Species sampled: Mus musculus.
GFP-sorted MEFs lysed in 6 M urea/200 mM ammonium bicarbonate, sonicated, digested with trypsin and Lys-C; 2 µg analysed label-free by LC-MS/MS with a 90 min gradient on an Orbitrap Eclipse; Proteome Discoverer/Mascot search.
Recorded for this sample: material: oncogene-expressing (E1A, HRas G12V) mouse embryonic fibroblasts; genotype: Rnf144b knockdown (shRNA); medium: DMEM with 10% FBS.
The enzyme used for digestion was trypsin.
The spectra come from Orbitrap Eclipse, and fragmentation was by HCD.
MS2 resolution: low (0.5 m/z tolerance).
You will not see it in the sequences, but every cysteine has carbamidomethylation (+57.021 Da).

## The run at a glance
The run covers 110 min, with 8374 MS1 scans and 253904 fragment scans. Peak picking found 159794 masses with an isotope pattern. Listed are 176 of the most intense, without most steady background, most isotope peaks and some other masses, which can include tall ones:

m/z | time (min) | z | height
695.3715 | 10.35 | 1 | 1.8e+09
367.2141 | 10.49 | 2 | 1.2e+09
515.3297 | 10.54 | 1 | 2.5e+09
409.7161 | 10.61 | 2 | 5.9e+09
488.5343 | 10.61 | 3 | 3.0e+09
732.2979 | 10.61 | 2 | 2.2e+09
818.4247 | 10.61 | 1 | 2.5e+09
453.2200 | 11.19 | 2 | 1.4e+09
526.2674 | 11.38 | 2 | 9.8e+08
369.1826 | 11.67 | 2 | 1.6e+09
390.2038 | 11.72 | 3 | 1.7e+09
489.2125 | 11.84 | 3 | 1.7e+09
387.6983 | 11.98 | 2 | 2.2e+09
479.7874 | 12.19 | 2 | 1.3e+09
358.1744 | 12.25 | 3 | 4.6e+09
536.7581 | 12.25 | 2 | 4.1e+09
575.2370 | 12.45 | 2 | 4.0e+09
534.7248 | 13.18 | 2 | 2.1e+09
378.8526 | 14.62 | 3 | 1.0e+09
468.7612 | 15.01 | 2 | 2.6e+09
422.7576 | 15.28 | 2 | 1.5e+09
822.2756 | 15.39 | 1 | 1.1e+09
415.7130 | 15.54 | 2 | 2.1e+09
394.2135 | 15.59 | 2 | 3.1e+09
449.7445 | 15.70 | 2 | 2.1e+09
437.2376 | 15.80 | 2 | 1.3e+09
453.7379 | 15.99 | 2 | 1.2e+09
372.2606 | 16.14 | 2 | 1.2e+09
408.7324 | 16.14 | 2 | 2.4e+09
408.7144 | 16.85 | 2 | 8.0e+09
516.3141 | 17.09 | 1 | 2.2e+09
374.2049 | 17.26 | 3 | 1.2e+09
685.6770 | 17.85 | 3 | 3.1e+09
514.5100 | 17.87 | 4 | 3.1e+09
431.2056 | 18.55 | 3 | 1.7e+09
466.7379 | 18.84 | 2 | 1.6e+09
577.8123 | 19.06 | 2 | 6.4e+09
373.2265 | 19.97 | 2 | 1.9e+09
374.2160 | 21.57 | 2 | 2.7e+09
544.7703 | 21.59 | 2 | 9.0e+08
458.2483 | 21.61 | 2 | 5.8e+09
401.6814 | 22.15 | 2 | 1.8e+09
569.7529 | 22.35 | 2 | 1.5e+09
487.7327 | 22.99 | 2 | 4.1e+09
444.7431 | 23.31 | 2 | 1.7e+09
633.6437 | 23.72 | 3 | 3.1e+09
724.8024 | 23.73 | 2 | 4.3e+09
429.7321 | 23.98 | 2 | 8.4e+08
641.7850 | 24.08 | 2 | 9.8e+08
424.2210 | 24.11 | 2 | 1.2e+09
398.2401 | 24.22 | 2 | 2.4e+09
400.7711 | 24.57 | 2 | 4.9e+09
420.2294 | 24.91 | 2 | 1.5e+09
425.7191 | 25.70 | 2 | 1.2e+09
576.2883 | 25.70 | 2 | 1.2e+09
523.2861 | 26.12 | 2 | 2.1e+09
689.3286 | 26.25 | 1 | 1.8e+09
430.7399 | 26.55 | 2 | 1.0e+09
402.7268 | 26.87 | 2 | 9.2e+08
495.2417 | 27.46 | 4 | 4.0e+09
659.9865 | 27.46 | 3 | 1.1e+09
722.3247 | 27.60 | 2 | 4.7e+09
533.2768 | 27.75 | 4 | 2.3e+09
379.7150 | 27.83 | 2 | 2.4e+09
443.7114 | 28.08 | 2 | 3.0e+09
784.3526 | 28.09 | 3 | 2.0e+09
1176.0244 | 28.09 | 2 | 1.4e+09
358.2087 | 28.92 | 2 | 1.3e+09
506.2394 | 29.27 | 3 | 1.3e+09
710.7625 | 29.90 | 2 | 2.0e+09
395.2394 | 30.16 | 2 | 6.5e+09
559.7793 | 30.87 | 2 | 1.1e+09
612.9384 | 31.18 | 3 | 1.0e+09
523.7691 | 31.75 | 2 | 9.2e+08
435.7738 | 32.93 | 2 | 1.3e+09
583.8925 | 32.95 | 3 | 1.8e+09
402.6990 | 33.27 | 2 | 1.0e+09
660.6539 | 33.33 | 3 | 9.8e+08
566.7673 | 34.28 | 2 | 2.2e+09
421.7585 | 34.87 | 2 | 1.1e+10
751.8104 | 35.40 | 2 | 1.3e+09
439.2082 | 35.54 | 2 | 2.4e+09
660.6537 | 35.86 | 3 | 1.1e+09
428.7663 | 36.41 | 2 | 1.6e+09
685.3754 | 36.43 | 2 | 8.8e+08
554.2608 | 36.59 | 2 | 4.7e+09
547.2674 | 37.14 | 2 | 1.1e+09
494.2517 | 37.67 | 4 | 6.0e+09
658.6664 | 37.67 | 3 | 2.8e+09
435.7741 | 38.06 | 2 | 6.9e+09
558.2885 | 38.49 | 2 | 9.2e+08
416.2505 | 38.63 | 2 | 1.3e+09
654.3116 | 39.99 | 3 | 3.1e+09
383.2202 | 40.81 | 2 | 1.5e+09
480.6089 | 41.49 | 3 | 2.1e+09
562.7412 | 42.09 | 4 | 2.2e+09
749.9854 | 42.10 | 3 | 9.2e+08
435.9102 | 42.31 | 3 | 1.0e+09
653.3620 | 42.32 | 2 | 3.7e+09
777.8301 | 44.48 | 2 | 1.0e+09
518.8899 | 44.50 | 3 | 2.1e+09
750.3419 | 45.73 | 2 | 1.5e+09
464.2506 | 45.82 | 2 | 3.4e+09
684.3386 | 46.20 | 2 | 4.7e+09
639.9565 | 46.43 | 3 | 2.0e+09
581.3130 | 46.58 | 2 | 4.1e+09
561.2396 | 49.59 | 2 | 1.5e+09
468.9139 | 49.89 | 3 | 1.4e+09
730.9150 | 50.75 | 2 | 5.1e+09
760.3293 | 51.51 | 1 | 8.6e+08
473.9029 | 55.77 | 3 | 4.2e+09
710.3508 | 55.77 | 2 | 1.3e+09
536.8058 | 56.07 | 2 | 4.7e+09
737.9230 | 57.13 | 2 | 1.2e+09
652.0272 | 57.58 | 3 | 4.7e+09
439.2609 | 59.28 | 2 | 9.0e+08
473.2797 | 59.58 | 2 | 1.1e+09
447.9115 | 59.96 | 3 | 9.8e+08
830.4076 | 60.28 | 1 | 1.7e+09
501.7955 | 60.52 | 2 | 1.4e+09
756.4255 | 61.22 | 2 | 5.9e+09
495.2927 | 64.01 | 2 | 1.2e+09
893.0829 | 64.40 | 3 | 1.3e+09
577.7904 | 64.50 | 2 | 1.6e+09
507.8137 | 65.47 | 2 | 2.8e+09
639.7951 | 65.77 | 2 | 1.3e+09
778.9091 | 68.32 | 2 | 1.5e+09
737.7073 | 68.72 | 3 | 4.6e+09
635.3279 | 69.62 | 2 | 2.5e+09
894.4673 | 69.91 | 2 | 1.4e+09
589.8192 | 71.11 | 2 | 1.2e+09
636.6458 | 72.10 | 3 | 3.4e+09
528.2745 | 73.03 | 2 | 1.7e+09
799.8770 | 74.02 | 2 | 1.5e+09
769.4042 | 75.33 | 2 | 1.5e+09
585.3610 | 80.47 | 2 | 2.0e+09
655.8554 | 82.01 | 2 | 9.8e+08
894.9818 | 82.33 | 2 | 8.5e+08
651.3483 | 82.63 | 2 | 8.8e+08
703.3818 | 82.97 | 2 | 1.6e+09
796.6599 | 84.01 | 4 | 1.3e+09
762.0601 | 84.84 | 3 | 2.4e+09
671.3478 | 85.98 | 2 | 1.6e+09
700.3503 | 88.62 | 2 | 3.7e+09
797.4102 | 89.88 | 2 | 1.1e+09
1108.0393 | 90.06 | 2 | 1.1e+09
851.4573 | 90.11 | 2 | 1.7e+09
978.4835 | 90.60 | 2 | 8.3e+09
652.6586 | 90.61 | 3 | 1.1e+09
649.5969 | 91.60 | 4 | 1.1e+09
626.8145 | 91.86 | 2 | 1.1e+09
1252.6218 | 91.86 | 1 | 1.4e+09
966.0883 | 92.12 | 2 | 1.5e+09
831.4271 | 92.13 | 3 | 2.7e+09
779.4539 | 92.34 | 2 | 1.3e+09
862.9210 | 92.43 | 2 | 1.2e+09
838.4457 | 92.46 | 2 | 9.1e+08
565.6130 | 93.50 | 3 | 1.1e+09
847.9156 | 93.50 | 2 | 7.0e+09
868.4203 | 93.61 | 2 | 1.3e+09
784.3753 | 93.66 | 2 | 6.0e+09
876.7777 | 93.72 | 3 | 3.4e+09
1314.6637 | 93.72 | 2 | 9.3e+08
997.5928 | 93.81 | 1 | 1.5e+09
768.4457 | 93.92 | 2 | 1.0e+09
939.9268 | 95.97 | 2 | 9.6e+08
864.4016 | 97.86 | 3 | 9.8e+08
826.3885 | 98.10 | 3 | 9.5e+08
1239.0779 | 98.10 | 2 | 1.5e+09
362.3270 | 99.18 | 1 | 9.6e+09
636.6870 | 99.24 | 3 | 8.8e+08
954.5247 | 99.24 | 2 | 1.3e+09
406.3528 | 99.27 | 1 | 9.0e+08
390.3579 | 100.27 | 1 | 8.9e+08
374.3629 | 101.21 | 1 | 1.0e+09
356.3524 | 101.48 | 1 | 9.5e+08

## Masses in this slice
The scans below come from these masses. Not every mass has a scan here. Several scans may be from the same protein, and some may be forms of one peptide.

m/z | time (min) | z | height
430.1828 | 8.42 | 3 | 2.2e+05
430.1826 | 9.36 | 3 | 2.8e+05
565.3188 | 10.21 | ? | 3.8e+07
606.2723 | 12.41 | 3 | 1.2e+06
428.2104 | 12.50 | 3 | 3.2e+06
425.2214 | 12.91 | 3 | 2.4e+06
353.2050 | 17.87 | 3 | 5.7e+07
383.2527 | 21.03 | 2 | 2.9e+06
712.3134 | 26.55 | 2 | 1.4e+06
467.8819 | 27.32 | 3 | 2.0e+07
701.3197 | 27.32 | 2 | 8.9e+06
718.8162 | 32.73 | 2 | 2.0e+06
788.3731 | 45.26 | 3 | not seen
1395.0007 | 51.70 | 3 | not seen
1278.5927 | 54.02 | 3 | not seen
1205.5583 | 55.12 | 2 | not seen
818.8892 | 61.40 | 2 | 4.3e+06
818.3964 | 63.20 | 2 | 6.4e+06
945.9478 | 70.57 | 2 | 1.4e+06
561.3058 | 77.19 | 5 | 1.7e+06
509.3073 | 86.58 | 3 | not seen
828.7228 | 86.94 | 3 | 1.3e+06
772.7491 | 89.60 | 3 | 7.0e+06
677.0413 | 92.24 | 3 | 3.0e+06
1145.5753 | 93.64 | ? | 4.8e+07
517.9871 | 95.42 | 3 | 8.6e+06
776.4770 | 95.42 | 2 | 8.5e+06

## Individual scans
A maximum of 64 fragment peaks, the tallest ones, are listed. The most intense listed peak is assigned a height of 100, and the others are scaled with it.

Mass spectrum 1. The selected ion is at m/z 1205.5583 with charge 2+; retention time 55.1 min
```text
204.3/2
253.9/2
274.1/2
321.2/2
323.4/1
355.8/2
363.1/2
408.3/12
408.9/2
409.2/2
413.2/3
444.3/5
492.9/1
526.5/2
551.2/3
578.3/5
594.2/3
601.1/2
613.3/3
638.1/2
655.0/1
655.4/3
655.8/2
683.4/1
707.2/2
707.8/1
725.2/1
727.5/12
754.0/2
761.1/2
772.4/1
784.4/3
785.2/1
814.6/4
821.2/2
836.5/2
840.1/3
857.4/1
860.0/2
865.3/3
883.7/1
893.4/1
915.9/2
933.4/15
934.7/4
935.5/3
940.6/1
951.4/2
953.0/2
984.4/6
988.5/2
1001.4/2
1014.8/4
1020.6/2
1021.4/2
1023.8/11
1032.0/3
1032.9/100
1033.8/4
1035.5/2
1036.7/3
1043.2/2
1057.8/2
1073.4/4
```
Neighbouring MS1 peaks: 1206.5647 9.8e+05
Interpretation: SMKPPGGESSDLFGSPEEGISSSK
Confidence in the match: 0.99
Close rivals: n/a
Protein: Jupiter microtubule associated homolog 2 (Jpt2, Q6PGH2)
Peak assignments: 1032.9 y21(2+), 933.4 y9, 408.3 y4, 1023.8 y21-H2O(2+), 578.3 y6, 444.3 b4, 1073.4 b11, 784.4 b8, 655.4 b7, 1020.6 y10, 321.2 y3, 785.2 b8 M+1

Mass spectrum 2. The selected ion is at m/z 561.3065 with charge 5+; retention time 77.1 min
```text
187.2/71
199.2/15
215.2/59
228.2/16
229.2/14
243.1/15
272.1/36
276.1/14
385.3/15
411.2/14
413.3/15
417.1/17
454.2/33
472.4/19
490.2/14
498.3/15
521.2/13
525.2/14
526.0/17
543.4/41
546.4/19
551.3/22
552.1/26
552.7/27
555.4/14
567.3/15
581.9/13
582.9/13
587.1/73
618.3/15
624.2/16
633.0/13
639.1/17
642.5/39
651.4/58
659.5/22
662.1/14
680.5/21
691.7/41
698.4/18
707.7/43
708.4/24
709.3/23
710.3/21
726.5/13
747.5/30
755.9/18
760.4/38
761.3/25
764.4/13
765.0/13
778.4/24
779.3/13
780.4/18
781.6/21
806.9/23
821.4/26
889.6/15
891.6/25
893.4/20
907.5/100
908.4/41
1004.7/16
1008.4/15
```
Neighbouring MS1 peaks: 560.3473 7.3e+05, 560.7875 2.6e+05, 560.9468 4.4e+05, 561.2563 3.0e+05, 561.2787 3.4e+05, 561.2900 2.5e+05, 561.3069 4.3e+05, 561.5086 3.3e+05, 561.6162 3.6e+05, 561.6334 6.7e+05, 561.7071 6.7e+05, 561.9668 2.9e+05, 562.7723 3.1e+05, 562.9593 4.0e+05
Interpretation: AAEIPNIKPDILIIESTYGTHIHEK
Confidence in the match: 0.99
Close rivals: n/a
Protein: Cleavage and polyadenylation specificity factor subunit 3 (Cpsf3, Q9QXK7)
Peak assignments: 587.1 y10(2+), 651.4 y11(2+), 707.7 y12(2+), 543.4 y9(2+), 272.1 b3, 821.4 y7, 806.9 y21(3+) or b15-H2O(2+), 472.4 y12(3+), 385.3 b4, 413.3 y3, 276.1 y2, 764.4 y6 or y13(2+), 581.9 b11(2+)

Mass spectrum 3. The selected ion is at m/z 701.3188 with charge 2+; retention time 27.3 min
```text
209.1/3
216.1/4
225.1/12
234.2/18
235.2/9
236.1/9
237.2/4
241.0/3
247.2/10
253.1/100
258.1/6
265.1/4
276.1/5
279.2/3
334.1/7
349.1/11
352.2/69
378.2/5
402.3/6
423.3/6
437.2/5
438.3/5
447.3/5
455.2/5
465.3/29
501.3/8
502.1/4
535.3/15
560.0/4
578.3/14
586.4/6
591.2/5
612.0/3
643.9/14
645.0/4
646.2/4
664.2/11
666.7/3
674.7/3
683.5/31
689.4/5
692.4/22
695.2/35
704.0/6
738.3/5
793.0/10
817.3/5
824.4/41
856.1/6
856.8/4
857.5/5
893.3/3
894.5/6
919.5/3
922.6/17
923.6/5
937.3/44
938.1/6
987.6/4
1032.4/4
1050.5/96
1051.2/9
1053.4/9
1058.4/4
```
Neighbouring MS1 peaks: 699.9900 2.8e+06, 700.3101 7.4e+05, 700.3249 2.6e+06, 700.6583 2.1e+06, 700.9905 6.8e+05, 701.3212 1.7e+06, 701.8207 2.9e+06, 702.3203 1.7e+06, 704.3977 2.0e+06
Interpretation: DHVLLCEGEDSK
Confidence in the match: 0.99
Close rivals: n/a
Protein: Jupiter microtubule associated homolog 2 (Jpt2, Q6PGH2)
Peak assignments: 253.1 b2, 1050.5 y9, 352.2 b3, 937.3 y8, 824.4 y7, 465.3 b4, 692.4 precursor-H2O(2+), 234.2 y2, 535.3 y5, 643.9 y11(2+), 578.3 b5, 225.1 a2, 349.1 y3, 664.2 y6, 1053.4 b9, 334.1 b3-H2O, 447.3 b4-H2O, 738.3 b6, 437.2 a4, 1032.4 y9-H2O, 216.1 y2-H2O, 646.2 y6-H2O

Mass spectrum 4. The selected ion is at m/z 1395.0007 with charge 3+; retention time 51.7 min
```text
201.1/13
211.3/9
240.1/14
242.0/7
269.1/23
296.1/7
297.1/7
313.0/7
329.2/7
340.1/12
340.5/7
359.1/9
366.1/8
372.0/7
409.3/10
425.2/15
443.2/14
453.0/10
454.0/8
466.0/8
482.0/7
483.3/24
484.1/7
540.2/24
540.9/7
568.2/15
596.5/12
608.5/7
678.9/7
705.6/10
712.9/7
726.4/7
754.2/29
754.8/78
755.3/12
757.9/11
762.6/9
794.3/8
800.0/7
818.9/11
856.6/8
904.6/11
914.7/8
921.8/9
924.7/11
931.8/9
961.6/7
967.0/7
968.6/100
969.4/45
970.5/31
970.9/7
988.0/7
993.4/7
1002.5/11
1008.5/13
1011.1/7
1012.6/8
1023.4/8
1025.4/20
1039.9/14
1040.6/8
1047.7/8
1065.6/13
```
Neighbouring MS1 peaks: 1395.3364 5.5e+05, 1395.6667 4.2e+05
Interpretation: LSAGAAPSEESPERPVEPTEEQQQQPPTEDPQFLHQAK
Confidence in the match: 0.90
Close rivals: n/a
Protein: Synapse-associated protein 1 (Syap1, Q9D5V6)
Peak assignments: 968.6 y8, 969.4 y8 M+1, 483.3 y4, 568.2 b7, 1065.6 y9-H2O, 201.1 b2, 596.5 y5, 484.1 y4 M+1, 726.4 y6-NH3

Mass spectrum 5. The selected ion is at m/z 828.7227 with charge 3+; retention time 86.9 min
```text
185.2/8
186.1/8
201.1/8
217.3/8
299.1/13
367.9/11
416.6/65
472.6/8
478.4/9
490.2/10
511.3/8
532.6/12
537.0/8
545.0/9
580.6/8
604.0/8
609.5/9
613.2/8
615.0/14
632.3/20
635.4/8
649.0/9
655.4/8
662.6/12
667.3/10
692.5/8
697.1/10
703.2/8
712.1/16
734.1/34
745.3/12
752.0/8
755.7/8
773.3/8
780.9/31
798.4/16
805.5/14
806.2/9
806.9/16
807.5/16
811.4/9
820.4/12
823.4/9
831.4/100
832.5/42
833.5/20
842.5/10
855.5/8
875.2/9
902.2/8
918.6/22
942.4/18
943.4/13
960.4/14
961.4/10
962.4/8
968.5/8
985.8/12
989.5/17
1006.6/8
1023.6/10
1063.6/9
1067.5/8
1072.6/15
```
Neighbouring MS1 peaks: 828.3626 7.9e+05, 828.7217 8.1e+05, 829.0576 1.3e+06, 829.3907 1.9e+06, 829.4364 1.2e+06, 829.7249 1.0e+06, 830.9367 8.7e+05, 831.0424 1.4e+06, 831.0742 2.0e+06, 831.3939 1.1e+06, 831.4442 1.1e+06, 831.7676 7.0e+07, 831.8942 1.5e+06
Interpretation: LGCSDVINYSGNLMEPPFQSQK
Confidence in the match: 0.90
Close rivals: n/a
Protein: Thioredoxin domain-containing protein 9 (Txndc9, Q9CQ79)
Peak assignments: 831.4 y7, 416.6 y7(2+), 832.5 y7 M+1, 632.3 b6, 942.4 y8-H2O, 960.4 y8, 943.4 y8-H2O M+1, 745.3 b7, 367.9 y6(2+), 961.4 y8 M+1, 490.2 y4

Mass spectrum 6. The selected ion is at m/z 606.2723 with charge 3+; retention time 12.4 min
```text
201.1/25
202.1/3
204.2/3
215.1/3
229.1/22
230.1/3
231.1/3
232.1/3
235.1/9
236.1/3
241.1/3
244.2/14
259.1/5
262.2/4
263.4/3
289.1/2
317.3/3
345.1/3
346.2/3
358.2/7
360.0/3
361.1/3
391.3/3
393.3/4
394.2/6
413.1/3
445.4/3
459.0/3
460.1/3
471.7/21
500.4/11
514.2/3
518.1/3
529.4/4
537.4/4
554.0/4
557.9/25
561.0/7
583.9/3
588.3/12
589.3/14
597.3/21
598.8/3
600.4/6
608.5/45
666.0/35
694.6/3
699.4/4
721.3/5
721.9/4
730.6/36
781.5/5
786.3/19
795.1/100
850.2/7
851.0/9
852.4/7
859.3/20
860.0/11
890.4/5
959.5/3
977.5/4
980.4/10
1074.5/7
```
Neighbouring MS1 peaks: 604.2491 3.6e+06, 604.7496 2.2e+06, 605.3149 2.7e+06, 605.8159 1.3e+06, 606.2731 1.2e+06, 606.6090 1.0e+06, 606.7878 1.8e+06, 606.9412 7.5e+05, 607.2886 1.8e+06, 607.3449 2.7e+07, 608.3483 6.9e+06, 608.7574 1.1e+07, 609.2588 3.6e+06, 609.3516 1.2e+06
Interpretation: VEEEDTGDRPGASGAGNR
Confidence in the match: 0.99
Close rivals: n/a
Protein: a variant or close relative of EH domain-binding protein 1-like protein 1 (Ehbp1l1, Q99MS7)
Peak assignments: 795.1 y16(2+), 608.5 y13(2+), 730.6 y15(2+), 666.0 y14(2+), 201.1 a2, 557.9 y12(2+), 229.1 b2, 471.7 y10(2+), 859.3 y17(2+), 786.3 y9, 244.2 b4(2+), 358.2 b3, 529.4 y11(2+), 289.1 y2

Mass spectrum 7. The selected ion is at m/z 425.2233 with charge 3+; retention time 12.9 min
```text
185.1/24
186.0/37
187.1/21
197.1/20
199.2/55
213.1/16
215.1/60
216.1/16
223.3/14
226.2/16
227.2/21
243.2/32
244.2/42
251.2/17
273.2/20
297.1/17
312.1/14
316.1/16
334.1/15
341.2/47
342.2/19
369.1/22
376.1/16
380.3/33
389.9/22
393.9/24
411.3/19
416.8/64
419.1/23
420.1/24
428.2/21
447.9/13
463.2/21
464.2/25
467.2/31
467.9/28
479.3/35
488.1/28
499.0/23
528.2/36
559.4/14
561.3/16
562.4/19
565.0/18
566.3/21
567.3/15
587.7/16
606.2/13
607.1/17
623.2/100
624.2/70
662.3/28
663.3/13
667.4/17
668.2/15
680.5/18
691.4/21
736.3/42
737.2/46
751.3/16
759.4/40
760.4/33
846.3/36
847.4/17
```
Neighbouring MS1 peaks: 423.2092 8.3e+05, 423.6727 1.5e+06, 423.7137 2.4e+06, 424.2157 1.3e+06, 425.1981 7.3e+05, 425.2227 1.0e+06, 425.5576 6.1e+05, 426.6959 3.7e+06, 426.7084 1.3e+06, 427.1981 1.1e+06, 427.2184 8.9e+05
Interpretation: LEGQSPPHSPPK
Confidence in the match: 0.99
Close rivals: n/a
Protein: Evolutionarily conserved signaling intermediate in Toll pathway, mitochondrial (Ecsit, Q9QZH6)
Peak assignments: 215.1 a2, 341.2 y3, 244.2 y2, 759.4 y7, 846.3 b8 or y8, 380.3 y7(2+), 243.2 b2, 467.2 b9(2+), 662.3 y6, 428.2 y4 or b4, 663.3 y6 M+1

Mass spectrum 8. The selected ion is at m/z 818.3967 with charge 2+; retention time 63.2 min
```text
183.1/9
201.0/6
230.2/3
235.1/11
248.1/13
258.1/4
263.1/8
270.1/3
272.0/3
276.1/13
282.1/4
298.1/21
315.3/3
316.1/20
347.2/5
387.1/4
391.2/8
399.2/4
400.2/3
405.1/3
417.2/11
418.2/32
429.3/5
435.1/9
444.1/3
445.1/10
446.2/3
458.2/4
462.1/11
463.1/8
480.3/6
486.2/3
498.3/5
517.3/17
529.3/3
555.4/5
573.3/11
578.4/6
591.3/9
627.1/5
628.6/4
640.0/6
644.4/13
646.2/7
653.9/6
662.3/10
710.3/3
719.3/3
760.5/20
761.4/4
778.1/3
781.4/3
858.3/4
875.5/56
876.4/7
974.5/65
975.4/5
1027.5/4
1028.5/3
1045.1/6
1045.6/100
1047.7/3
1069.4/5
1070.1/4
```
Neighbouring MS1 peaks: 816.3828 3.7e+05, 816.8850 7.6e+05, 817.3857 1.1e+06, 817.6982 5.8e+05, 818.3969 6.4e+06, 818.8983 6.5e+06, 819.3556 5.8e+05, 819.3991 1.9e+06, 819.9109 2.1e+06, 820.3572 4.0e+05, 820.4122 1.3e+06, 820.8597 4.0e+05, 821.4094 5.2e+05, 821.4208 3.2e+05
Interpretation: EADFQAVDNEVGLTK
Confidence in the match: 0.99
Close rivals: n/a
Protein: STE20-like serine/threonine-protein kinase (Slk, O54988)
Peak assignments: 1045.6 y10, 974.5 y9, 875.5 y8, 418.2 y4, 298.1 b3-H2O, 760.5 y7, 316.1 b3, 517.3 y5, 644.4 b6-H2O, 248.1 y2, 573.3 b5-H2O, 445.1 b4-H2O, 662.3 b6, 591.3 b5, 183.1 b2-H2O, 435.1 a4, 646.2 y6, 201.0 b2, 975.4 y9 M+1, 1027.5 y10-H2O, 446.2 b4-H2O M+1, 230.2 y2-H2O

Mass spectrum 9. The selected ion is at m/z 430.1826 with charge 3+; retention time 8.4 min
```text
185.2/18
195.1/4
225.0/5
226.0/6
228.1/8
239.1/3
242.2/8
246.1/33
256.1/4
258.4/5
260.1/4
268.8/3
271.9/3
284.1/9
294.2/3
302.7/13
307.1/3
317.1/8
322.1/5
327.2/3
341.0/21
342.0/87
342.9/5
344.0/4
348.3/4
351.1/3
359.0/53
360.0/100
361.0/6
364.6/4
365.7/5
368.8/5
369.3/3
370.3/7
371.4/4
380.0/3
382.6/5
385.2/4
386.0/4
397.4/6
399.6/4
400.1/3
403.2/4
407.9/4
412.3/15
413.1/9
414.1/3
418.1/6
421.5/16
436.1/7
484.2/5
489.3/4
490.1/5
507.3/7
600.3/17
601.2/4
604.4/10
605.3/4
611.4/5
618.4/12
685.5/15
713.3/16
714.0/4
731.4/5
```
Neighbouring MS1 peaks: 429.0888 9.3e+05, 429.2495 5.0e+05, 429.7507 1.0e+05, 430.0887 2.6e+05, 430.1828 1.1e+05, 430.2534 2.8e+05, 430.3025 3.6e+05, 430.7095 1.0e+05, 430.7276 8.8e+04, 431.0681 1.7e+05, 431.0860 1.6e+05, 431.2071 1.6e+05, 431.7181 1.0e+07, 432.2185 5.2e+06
Interpretation: GHSSDSNPATCR
Confidence in the match: 0.99
Close rivals: n/a
Protein: RRP12-like protein (Rrp12, Q6P5B0)
Peak assignments: 360.0 y6(2+), 185.2 b4(2+), 685.5 b7, 302.7 y5(2+), 604.4 y5, 317.1 y2-H2O, 507.3 y4, 484.2 b5, 195.1 b2, 605.3 y5 M+1, 369.3 b4

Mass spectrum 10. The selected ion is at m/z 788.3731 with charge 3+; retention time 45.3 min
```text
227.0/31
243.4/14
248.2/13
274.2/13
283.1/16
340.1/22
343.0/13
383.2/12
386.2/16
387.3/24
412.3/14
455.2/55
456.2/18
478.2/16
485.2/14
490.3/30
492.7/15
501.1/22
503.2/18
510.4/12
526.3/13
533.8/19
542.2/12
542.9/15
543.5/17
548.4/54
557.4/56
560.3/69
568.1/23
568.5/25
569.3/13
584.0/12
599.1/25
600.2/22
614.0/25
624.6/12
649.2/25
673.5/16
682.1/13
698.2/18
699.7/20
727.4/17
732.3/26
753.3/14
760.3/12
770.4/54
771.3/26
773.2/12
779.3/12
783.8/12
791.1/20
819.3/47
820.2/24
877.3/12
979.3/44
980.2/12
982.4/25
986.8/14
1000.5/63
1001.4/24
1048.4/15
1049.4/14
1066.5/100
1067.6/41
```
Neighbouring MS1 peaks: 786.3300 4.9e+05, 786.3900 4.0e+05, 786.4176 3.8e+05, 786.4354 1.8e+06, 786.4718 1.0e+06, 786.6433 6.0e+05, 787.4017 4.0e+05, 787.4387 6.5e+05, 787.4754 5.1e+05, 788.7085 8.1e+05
Interpretation: MVRPN[+0.9840]QDGTLIASCSNDQTVR
Confidence in the match: 0.80
Close rivals: MVRPNQ[+0.9840]DGTLIASCSNDQTVR (prob. 0.10)
Protein: Platelet-activating factor acetylhydrolase IB subunit beta (Pafah1b1, P63005)
Peak assignments under the best match: 1066.5 y9, 1000.5 b9, 557.4 b10(2+), 548.4 b10-H2O(2+), 819.3 y7, 979.3 y8, 1067.6 y9 M+1, 490.3 y8(2+), 732.3 y6, 982.4 b9-H2O, 599.1 b5, 614.0 b11(2+), 649.2 b12(2+), 1001.4 b9 M+1, 387.3 b3, 820.2 y7 M+1, 533.8 y9(2+), 503.2 y4, 727.4 b6, 1048.4 y9-H2O, 485.2 y4-H2O, 274.2 y2, 773.2 b14(2+), 980.2 y8 M+1

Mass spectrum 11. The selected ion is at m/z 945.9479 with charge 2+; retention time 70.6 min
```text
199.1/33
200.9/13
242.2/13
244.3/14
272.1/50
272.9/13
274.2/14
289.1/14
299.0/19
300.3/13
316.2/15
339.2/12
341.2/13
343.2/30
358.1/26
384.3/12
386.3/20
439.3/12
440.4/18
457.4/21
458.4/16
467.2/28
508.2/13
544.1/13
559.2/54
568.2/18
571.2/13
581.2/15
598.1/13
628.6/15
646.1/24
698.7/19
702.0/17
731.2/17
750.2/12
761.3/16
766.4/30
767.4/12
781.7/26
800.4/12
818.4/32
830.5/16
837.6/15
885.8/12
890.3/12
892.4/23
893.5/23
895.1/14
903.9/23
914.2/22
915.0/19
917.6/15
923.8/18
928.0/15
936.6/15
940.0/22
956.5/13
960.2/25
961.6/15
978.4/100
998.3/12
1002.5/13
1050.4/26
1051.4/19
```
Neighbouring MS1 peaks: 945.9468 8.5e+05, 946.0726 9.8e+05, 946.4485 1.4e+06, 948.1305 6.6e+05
Interpretation: AGLGSVSLDLCSGDTGEPR
Confidence in the match: 0.99
Close rivals: n/a
Protein: eEF1A lysine and N-terminal methyltransferase (Mettl13, Q91YR5)
Peak assignments: 978.4 y9, 559.2 y5, 272.1 y2, 818.4 y8, 467.2 b6-H2O, 358.1 a5, 386.3 b5, 299.0 b4, 731.2 y7, 242.2 b3, 800.4 b9

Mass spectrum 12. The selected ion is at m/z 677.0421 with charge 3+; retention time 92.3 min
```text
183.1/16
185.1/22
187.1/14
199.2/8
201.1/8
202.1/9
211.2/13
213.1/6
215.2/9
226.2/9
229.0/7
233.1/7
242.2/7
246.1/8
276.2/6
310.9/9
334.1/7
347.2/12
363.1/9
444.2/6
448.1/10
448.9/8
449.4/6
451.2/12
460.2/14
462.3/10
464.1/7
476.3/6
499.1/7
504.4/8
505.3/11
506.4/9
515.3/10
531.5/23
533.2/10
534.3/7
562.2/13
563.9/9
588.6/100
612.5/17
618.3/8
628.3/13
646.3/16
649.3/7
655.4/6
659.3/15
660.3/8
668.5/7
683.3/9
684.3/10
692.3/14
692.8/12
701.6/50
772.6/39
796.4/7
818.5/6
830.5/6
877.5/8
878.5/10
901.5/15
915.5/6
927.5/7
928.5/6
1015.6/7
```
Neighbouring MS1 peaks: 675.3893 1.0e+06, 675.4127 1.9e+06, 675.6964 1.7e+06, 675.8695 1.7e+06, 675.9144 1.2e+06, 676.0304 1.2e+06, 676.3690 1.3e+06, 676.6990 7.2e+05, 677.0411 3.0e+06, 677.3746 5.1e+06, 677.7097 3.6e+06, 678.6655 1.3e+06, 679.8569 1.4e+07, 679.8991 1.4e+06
Interpretation: LQKEIEALQARMSALEAK
Confidence in the match: 0.70
Close rivals: something unlisted (prob. 0.30)
Peak assignments: 531.5 y5, 612.5 b5, 460.2 y4, 347.2 y3, 201.1 y2-NH3, 618.3 y6, 499.1 b4, 242.2 b2, 830.5 y15(2+)

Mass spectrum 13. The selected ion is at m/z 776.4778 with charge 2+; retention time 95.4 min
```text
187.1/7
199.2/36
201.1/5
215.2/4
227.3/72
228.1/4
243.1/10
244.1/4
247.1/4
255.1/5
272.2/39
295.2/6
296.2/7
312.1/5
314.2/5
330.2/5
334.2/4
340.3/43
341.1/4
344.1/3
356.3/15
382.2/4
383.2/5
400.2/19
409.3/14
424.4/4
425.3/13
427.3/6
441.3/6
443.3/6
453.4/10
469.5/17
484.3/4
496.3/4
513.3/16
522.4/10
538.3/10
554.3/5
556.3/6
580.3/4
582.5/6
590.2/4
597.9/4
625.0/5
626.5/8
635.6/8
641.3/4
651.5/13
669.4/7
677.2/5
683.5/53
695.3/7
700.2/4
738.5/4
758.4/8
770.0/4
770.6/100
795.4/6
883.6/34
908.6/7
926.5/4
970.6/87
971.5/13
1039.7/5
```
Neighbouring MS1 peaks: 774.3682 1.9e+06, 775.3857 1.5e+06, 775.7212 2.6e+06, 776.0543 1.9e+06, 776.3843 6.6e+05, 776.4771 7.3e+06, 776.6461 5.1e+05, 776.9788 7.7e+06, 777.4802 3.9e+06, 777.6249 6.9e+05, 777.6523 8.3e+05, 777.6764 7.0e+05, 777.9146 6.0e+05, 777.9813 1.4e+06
Interpretation: LLLLESISGLLQPR
Confidence in the match: 0.99
Close rivals: n/a
Protein: Proline-, glutamic acid- and leucine-rich protein 1 (Pelp1, Q9DBD5)
Peak assignments: 770.6 y7, 970.6 y9, 227.3 b2, 683.5 y6, 340.3 b3, 272.2 y2, 199.2 a2, 883.6 y8, 400.2 y3, 513.3 y4, 971.5 y9 M+1, 425.3 a4, 651.5 b6-H2O, 453.4 b4, 626.5 y5, 908.6 b9-H2O, 669.4 b6, 582.5 b5, 1039.7 b10, 255.1 y2-NH3, 926.5 b9, 496.3 y4-NH3, 382.2 y3-H2O

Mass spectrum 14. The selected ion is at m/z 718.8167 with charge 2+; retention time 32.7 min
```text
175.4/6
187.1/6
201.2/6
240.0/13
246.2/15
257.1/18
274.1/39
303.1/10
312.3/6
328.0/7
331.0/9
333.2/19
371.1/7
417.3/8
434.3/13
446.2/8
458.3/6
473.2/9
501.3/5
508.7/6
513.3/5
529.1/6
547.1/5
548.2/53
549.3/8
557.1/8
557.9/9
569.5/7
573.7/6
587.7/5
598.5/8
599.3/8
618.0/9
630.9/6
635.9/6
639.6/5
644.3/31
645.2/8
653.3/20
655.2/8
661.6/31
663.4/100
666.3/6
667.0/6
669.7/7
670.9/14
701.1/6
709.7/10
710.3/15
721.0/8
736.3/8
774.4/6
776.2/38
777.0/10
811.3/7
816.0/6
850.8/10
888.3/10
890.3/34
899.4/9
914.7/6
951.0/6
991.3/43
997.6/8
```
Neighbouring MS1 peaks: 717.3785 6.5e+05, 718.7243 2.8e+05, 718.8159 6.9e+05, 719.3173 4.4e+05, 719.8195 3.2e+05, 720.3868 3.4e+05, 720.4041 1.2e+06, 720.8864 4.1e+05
Interpretation: LCGDTNLN[+0.9840]NMQR
Confidence in the match: 0.50
Close rivals: LCGDTNLNN[+0.9840]MQR (prob. 0.45)
Protein: Importin-5 (Ipo5, Q8BKC5)
Peak assignments under the best match: 663.4 y5, 548.2 y4, 991.3 y8, 274.1 b2, 776.2 y6, 890.3 y7, 653.3 y11-H2O(2+), 246.2 a2, 434.3 y3, 709.7 precursor-H2O(2+), 303.1 y2 or a3, 331.0 b3, 446.2 b4, 549.3 y4 M+1, 774.4 b7, 529.1 b5-H2O, 547.1 b5

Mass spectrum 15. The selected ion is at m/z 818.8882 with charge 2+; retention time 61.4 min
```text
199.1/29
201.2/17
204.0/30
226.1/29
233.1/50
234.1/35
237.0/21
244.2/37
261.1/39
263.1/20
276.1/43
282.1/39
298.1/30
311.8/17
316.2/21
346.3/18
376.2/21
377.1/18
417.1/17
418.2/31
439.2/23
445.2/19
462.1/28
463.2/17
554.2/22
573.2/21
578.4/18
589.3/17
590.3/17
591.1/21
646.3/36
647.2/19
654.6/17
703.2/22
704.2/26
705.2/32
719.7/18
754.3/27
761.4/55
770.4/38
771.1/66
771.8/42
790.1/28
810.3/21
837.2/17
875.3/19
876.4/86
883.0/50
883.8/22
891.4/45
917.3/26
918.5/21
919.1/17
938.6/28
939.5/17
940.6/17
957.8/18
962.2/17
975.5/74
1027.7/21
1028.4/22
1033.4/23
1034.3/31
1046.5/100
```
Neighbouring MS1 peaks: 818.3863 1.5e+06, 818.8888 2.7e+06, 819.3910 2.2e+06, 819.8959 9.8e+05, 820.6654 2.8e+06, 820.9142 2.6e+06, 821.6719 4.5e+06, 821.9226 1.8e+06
Relative to scan 8, this peptide measures about 0.98 Da heavier. Shared peaks include scan 8's b2, b3, b5, y4 and y6.
Interpretation: EADFQAVDN[+0.9840]EVGLTK
Confidence in the match: 0.98
Close rivals: n/a
Protein: STE20-like serine/threonine-protein kinase (Slk, O54988)
Peak assignments: 1046.5 y10, 876.4 y8, 975.5 y9, 761.4 y7, 646.3 y6, 418.2 y4, 298.1 b3-H2O, 316.2 b3, 591.1 b5, 573.2 b5-H2O, 647.2 y6 M+1, 445.2 b4-H2O, 463.2 b4, 201.2 b2

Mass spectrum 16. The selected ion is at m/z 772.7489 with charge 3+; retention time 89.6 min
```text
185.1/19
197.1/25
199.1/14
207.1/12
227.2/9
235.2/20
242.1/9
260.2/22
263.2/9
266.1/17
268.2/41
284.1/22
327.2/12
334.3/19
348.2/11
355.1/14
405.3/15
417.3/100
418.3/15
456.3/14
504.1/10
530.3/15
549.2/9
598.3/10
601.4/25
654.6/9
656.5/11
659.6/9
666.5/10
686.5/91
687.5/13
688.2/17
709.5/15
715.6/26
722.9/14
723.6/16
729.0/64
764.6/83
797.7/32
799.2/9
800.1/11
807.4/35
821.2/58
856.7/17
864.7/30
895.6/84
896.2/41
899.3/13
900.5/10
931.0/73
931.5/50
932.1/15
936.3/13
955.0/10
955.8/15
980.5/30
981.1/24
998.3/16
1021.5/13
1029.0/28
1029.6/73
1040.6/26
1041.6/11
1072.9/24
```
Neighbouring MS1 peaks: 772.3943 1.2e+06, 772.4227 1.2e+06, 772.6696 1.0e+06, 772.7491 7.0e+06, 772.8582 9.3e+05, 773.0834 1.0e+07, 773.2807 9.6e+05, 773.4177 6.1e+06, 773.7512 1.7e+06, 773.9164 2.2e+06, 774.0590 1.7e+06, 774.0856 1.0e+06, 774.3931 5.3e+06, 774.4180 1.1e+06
Interpretation: TASPVAPVHPPIQWAPHLPGLM
Confidence in the match: 0.99
Close rivals: n/a
Protein: Proline-, glutamic acid- and leucine-rich protein 1 (Pelp1, Q9DBD5)
Peak assignments: 417.3 y4, 686.5 y19(3+), 895.6 y16(2+), 764.6 y7, 931.0 y17(2+), 729.0 y13(2+), 797.7 y14(2+), 980.5 y18(2+), 1072.9 y20(2+), 260.2 b3, 530.3 y5, 418.3 y4 M+1, 456.3 b5, 1021.5 y9, 263.2 y2

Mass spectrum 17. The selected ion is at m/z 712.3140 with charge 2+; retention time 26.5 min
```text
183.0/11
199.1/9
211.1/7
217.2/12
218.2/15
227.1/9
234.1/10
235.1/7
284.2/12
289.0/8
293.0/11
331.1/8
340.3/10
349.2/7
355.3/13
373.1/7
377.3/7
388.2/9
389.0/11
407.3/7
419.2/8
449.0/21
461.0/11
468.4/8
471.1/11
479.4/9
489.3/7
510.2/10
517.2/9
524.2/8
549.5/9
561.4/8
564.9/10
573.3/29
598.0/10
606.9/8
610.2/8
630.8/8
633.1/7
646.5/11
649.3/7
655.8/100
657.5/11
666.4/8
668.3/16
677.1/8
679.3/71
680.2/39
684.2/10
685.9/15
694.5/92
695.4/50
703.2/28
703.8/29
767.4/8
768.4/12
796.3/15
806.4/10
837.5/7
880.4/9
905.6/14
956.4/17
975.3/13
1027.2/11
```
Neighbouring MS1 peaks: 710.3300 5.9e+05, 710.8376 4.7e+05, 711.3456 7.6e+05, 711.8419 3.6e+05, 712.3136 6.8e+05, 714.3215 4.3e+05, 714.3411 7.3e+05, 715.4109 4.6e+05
Interpretation: LPEGACTMDQSSK
Confidence in the match: 0.99
Close rivals: n/a
Protein: Tonsoku-like protein (Tonsl, Q6NZL6)
Peak assignments: 655.8 y12(2+), 703.2 precursor-H2O(2+), 449.0 y4, 956.4 y8, 796.3 y7, 975.3 b9, 183.0 a2, 1027.2 y9, 234.1 y2, 340.3 b3, 610.2 b6-H2O, 677.1 y6-H2O, 468.4 b5, 211.1 b2

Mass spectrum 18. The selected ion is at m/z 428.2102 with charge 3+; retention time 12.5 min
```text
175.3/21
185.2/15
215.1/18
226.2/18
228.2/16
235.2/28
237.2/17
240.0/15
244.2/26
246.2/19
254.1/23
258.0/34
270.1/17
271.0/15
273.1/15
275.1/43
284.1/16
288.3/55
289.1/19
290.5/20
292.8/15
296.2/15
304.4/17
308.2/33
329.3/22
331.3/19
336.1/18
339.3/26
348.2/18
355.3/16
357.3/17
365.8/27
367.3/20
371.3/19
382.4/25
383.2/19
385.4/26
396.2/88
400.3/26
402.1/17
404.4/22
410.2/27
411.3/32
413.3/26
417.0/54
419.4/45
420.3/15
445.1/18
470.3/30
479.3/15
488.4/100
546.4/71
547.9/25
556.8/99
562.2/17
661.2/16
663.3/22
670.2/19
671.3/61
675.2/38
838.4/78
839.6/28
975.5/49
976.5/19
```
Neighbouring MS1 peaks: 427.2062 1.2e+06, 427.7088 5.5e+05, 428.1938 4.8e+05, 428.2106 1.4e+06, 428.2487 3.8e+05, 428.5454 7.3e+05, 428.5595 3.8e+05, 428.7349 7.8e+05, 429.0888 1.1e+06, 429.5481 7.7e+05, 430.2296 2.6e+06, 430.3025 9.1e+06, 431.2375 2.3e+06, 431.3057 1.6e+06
Interpretation: AVHHYEEELR
Confidence in the match: 0.99
Close rivals: n/a
Protein: Tonsoku-like protein (Tonsl, Q6NZL6)
Peak assignments: 488.4 y7(2+), 556.8 y8(2+), 838.4 y6, 546.4 y4, 288.3 y2, 417.0 y3, 975.5 y7, 419.4 y6(2+), 675.2 y5, 308.2 b3, 839.6 y6 M+1, 400.3 y3-NH3, 175.3 y1, 976.5 y7 M+1, 445.1 b4

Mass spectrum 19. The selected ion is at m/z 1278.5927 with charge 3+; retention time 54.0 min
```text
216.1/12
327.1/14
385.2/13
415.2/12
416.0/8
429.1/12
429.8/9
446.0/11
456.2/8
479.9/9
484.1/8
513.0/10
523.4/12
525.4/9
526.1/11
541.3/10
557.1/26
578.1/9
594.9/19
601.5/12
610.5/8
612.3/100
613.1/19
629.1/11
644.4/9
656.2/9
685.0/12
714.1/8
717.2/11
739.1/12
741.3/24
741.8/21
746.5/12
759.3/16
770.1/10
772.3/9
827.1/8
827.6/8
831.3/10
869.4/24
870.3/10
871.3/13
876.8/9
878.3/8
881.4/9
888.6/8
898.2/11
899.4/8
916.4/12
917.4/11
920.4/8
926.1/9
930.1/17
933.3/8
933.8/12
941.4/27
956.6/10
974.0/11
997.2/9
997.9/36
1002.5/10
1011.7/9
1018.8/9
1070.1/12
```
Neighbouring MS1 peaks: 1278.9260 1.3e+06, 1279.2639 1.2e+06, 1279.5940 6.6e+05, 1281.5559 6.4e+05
Interpretation: AAQSGEGDEALAPTQTLAEKPTEGPEAGGAEEEPPGGER
Confidence in the match: 0.90
Close rivals: n/a
Protein: STE20-like serine/threonine-protein kinase (Slk, O54988)
Peak assignments: 612.3 y6, 997.9 y20(2+), 741.3 y7, 613.1 y6 M+1, 415.2 b5, 916.4 b10, 933.8 y19(2+), 827.1 b9-H2O

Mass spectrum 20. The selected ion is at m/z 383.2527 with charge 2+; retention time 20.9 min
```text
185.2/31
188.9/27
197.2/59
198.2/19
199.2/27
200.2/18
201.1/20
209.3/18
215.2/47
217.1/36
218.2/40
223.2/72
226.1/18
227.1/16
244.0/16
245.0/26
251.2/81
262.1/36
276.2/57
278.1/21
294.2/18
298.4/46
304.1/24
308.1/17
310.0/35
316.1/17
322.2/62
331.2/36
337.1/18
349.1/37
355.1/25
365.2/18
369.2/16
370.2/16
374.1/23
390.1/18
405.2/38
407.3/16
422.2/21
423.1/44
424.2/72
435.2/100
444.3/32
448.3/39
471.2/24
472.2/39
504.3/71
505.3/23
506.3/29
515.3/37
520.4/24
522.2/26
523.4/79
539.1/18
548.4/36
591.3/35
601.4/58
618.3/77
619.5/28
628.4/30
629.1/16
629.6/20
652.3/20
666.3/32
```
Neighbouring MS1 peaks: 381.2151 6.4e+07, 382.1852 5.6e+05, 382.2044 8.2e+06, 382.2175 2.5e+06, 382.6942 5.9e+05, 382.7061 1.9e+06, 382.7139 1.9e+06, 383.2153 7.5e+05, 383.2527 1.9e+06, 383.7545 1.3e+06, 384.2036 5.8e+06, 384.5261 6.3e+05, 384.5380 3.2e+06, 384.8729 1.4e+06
Interpretation: HLAILAK
Confidence in the match: 0.90
Close rivals: n/a
Protein: Thioredoxin domain-containing protein 9 (Txndc9, Q9CQ79)
Peak assignments: 435.2 b4, 251.2 b2, 223.2 a2, 322.2 b3, 218.2 y2, 515.3 y5, 331.2 y3, 548.4 b5, 444.3 y4, 628.4 y6, 304.1 b3-H2O, 201.1 y2-NH3, 294.2 a3

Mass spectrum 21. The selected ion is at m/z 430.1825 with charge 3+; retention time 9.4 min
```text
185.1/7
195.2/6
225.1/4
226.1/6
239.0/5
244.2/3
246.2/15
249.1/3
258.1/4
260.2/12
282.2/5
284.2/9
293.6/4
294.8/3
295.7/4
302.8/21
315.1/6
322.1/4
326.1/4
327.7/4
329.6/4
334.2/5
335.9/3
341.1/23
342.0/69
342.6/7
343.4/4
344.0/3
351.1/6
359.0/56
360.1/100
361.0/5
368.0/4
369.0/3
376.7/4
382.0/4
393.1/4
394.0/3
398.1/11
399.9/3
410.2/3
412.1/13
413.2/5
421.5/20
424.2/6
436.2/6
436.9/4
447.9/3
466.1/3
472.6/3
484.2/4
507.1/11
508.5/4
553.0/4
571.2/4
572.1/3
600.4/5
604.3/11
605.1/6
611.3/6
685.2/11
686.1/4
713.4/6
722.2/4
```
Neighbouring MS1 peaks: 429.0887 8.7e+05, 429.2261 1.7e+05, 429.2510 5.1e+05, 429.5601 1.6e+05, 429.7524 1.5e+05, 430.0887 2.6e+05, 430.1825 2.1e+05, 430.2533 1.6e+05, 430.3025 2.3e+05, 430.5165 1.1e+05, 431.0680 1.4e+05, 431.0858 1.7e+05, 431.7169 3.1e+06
Same precursor as scan 9. Shared peaks include that scan's b5, b7, y4, y5, y5(2+) and y6(2+).
Interpretation: GHSSDSNPATCR
Confidence in the match: 0.99
Close rivals: n/a
Protein: RRP12-like protein (Rrp12, Q6P5B0)
Peak assignments: 360.1 y6(2+), 341.1 a4, 302.8 y5(2+), 604.3 y5, 507.1 y4, 685.2 b7, 436.2 y3, 282.2 b3, 484.2 b5, 571.2 b6, 686.1 b7 M+1, 466.1 b5-H2O

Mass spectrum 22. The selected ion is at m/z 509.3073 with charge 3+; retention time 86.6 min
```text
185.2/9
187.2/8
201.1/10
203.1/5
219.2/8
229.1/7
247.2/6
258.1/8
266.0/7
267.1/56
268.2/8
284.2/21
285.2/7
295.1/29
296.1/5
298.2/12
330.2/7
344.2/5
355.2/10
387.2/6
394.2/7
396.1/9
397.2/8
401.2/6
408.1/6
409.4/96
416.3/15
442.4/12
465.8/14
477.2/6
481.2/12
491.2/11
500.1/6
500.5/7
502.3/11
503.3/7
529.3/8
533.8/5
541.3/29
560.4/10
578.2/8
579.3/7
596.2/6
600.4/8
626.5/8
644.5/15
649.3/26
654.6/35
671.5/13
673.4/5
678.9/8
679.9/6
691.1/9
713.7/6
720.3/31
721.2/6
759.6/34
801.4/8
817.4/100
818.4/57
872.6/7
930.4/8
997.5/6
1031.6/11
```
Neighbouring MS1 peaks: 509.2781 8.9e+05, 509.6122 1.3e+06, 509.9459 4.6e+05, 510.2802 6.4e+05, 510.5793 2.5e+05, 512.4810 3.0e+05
Interpretation: RTIAVLLDDILQR
Confidence in the match: 0.99
Close rivals: n/a
Protein: Coiled-coil domain-containing protein 126 (Ccdc126, Q8BIS8)
Peak assignments: 654.6 b6, 759.6 y6, 541.3 b5, 644.5 y5, 416.3 y3, 442.4 b4, 529.3 y4, 258.1 b2, 872.6 y7, 997.5 b9

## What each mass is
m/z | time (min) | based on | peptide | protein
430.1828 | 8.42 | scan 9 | GHSSDSNPATCR | Rrp12
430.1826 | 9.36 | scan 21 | GHSSDSNPATCR | Rrp12
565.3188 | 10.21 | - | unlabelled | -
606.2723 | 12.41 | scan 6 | VEEEDTGDRPGASGAGNR | a variant or close relative of Ehbp1l1
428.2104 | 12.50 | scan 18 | AVHHYEEELR | Tonsl
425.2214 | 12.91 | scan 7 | LEGQSPPHSPPK | Ecsit
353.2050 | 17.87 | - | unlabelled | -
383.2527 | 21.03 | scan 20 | HLAILAK | Txndc9
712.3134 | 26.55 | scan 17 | LPEGACTMDQSSK | Tonsl
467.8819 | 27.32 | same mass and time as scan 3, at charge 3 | DHVLLCEGEDSK | Jpt2
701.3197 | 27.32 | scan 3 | DHVLLCEGEDSK | Jpt2
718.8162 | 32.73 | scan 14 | LCGDTNLN[+0.9840]NMQR (site uncertain) | Ipo5
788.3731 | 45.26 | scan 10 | MVRPN[+0.9840]QDGTLIASCSNDQTVR (site uncertain) | Pafah1b1
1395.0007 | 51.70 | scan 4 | LSAGAAPSEESPERPVEPTEEQQQQPPTEDPQFLHQAK | Syap1
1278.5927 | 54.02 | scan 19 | AAQSGEGDEALAPTQTLAEKPTEGPEAGGAEEEPPGGER | Slk
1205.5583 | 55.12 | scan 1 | SMKPPGGESSDLFGSPEEGISSSK | Jpt2
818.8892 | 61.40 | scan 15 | EADFQAVDN[+0.9840]EVGLTK | Slk
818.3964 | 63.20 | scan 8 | EADFQAVDNEVGLTK | Slk
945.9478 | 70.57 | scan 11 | AGLGSVSLDLCSGDTGEPR | Mettl13
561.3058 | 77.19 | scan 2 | AAEIPNIKPDILIIESTYGTHIHEK | Cpsf3
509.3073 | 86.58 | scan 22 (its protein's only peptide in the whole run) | RTIAVLLDDILQR | Ccdc126 (rests on one peptide)
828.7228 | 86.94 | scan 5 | LGCSDVINYSGNLMEPPFQSQK | Txndc9
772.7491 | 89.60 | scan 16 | TASPVAPVHPPIQWAPHLPGLM | Pelp1
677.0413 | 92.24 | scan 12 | LQKEIEALQARMSALEAK (uncertain) | -
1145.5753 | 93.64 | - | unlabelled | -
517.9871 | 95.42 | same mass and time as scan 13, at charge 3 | LLLLESISGLLQPR | Pelp1
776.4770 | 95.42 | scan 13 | LLLLESISGLLQPR | Pelp1

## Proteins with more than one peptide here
- Scans 1 and 3: 2 peptides of Jupiter microtubule associated homolog 2 (Jpt2, Q6PGH2). These scans cover residues 16-39 and 113-124 of its 190 residues.
- Scans 5 and 20: 2 peptides of Thioredoxin domain-containing protein 9 (Txndc9, Q9CQ79). These scans cover residues 110-116 and 179-200 of its 226 residues.
- Scans 8, 15 and 19: 2 peptides of STE20-like serine/threonine-protein kinase (Slk, O54988). These scans cover residues 506-520 and 563-601 of its 1233 residues.
- Scans 13 and 16: 2 peptides of Proline-, glutamic acid- and leucine-rich protein 1 (Pelp1, Q9DBD5). These scans cover residues 35-70 of its 1123 residues.
- Scans 17 and 18: 2 peptides of Tonsoku-like protein (Tonsl, Q6NZL6). These scans cover residues 371-380 and 1345-1357 of its 1363 residues.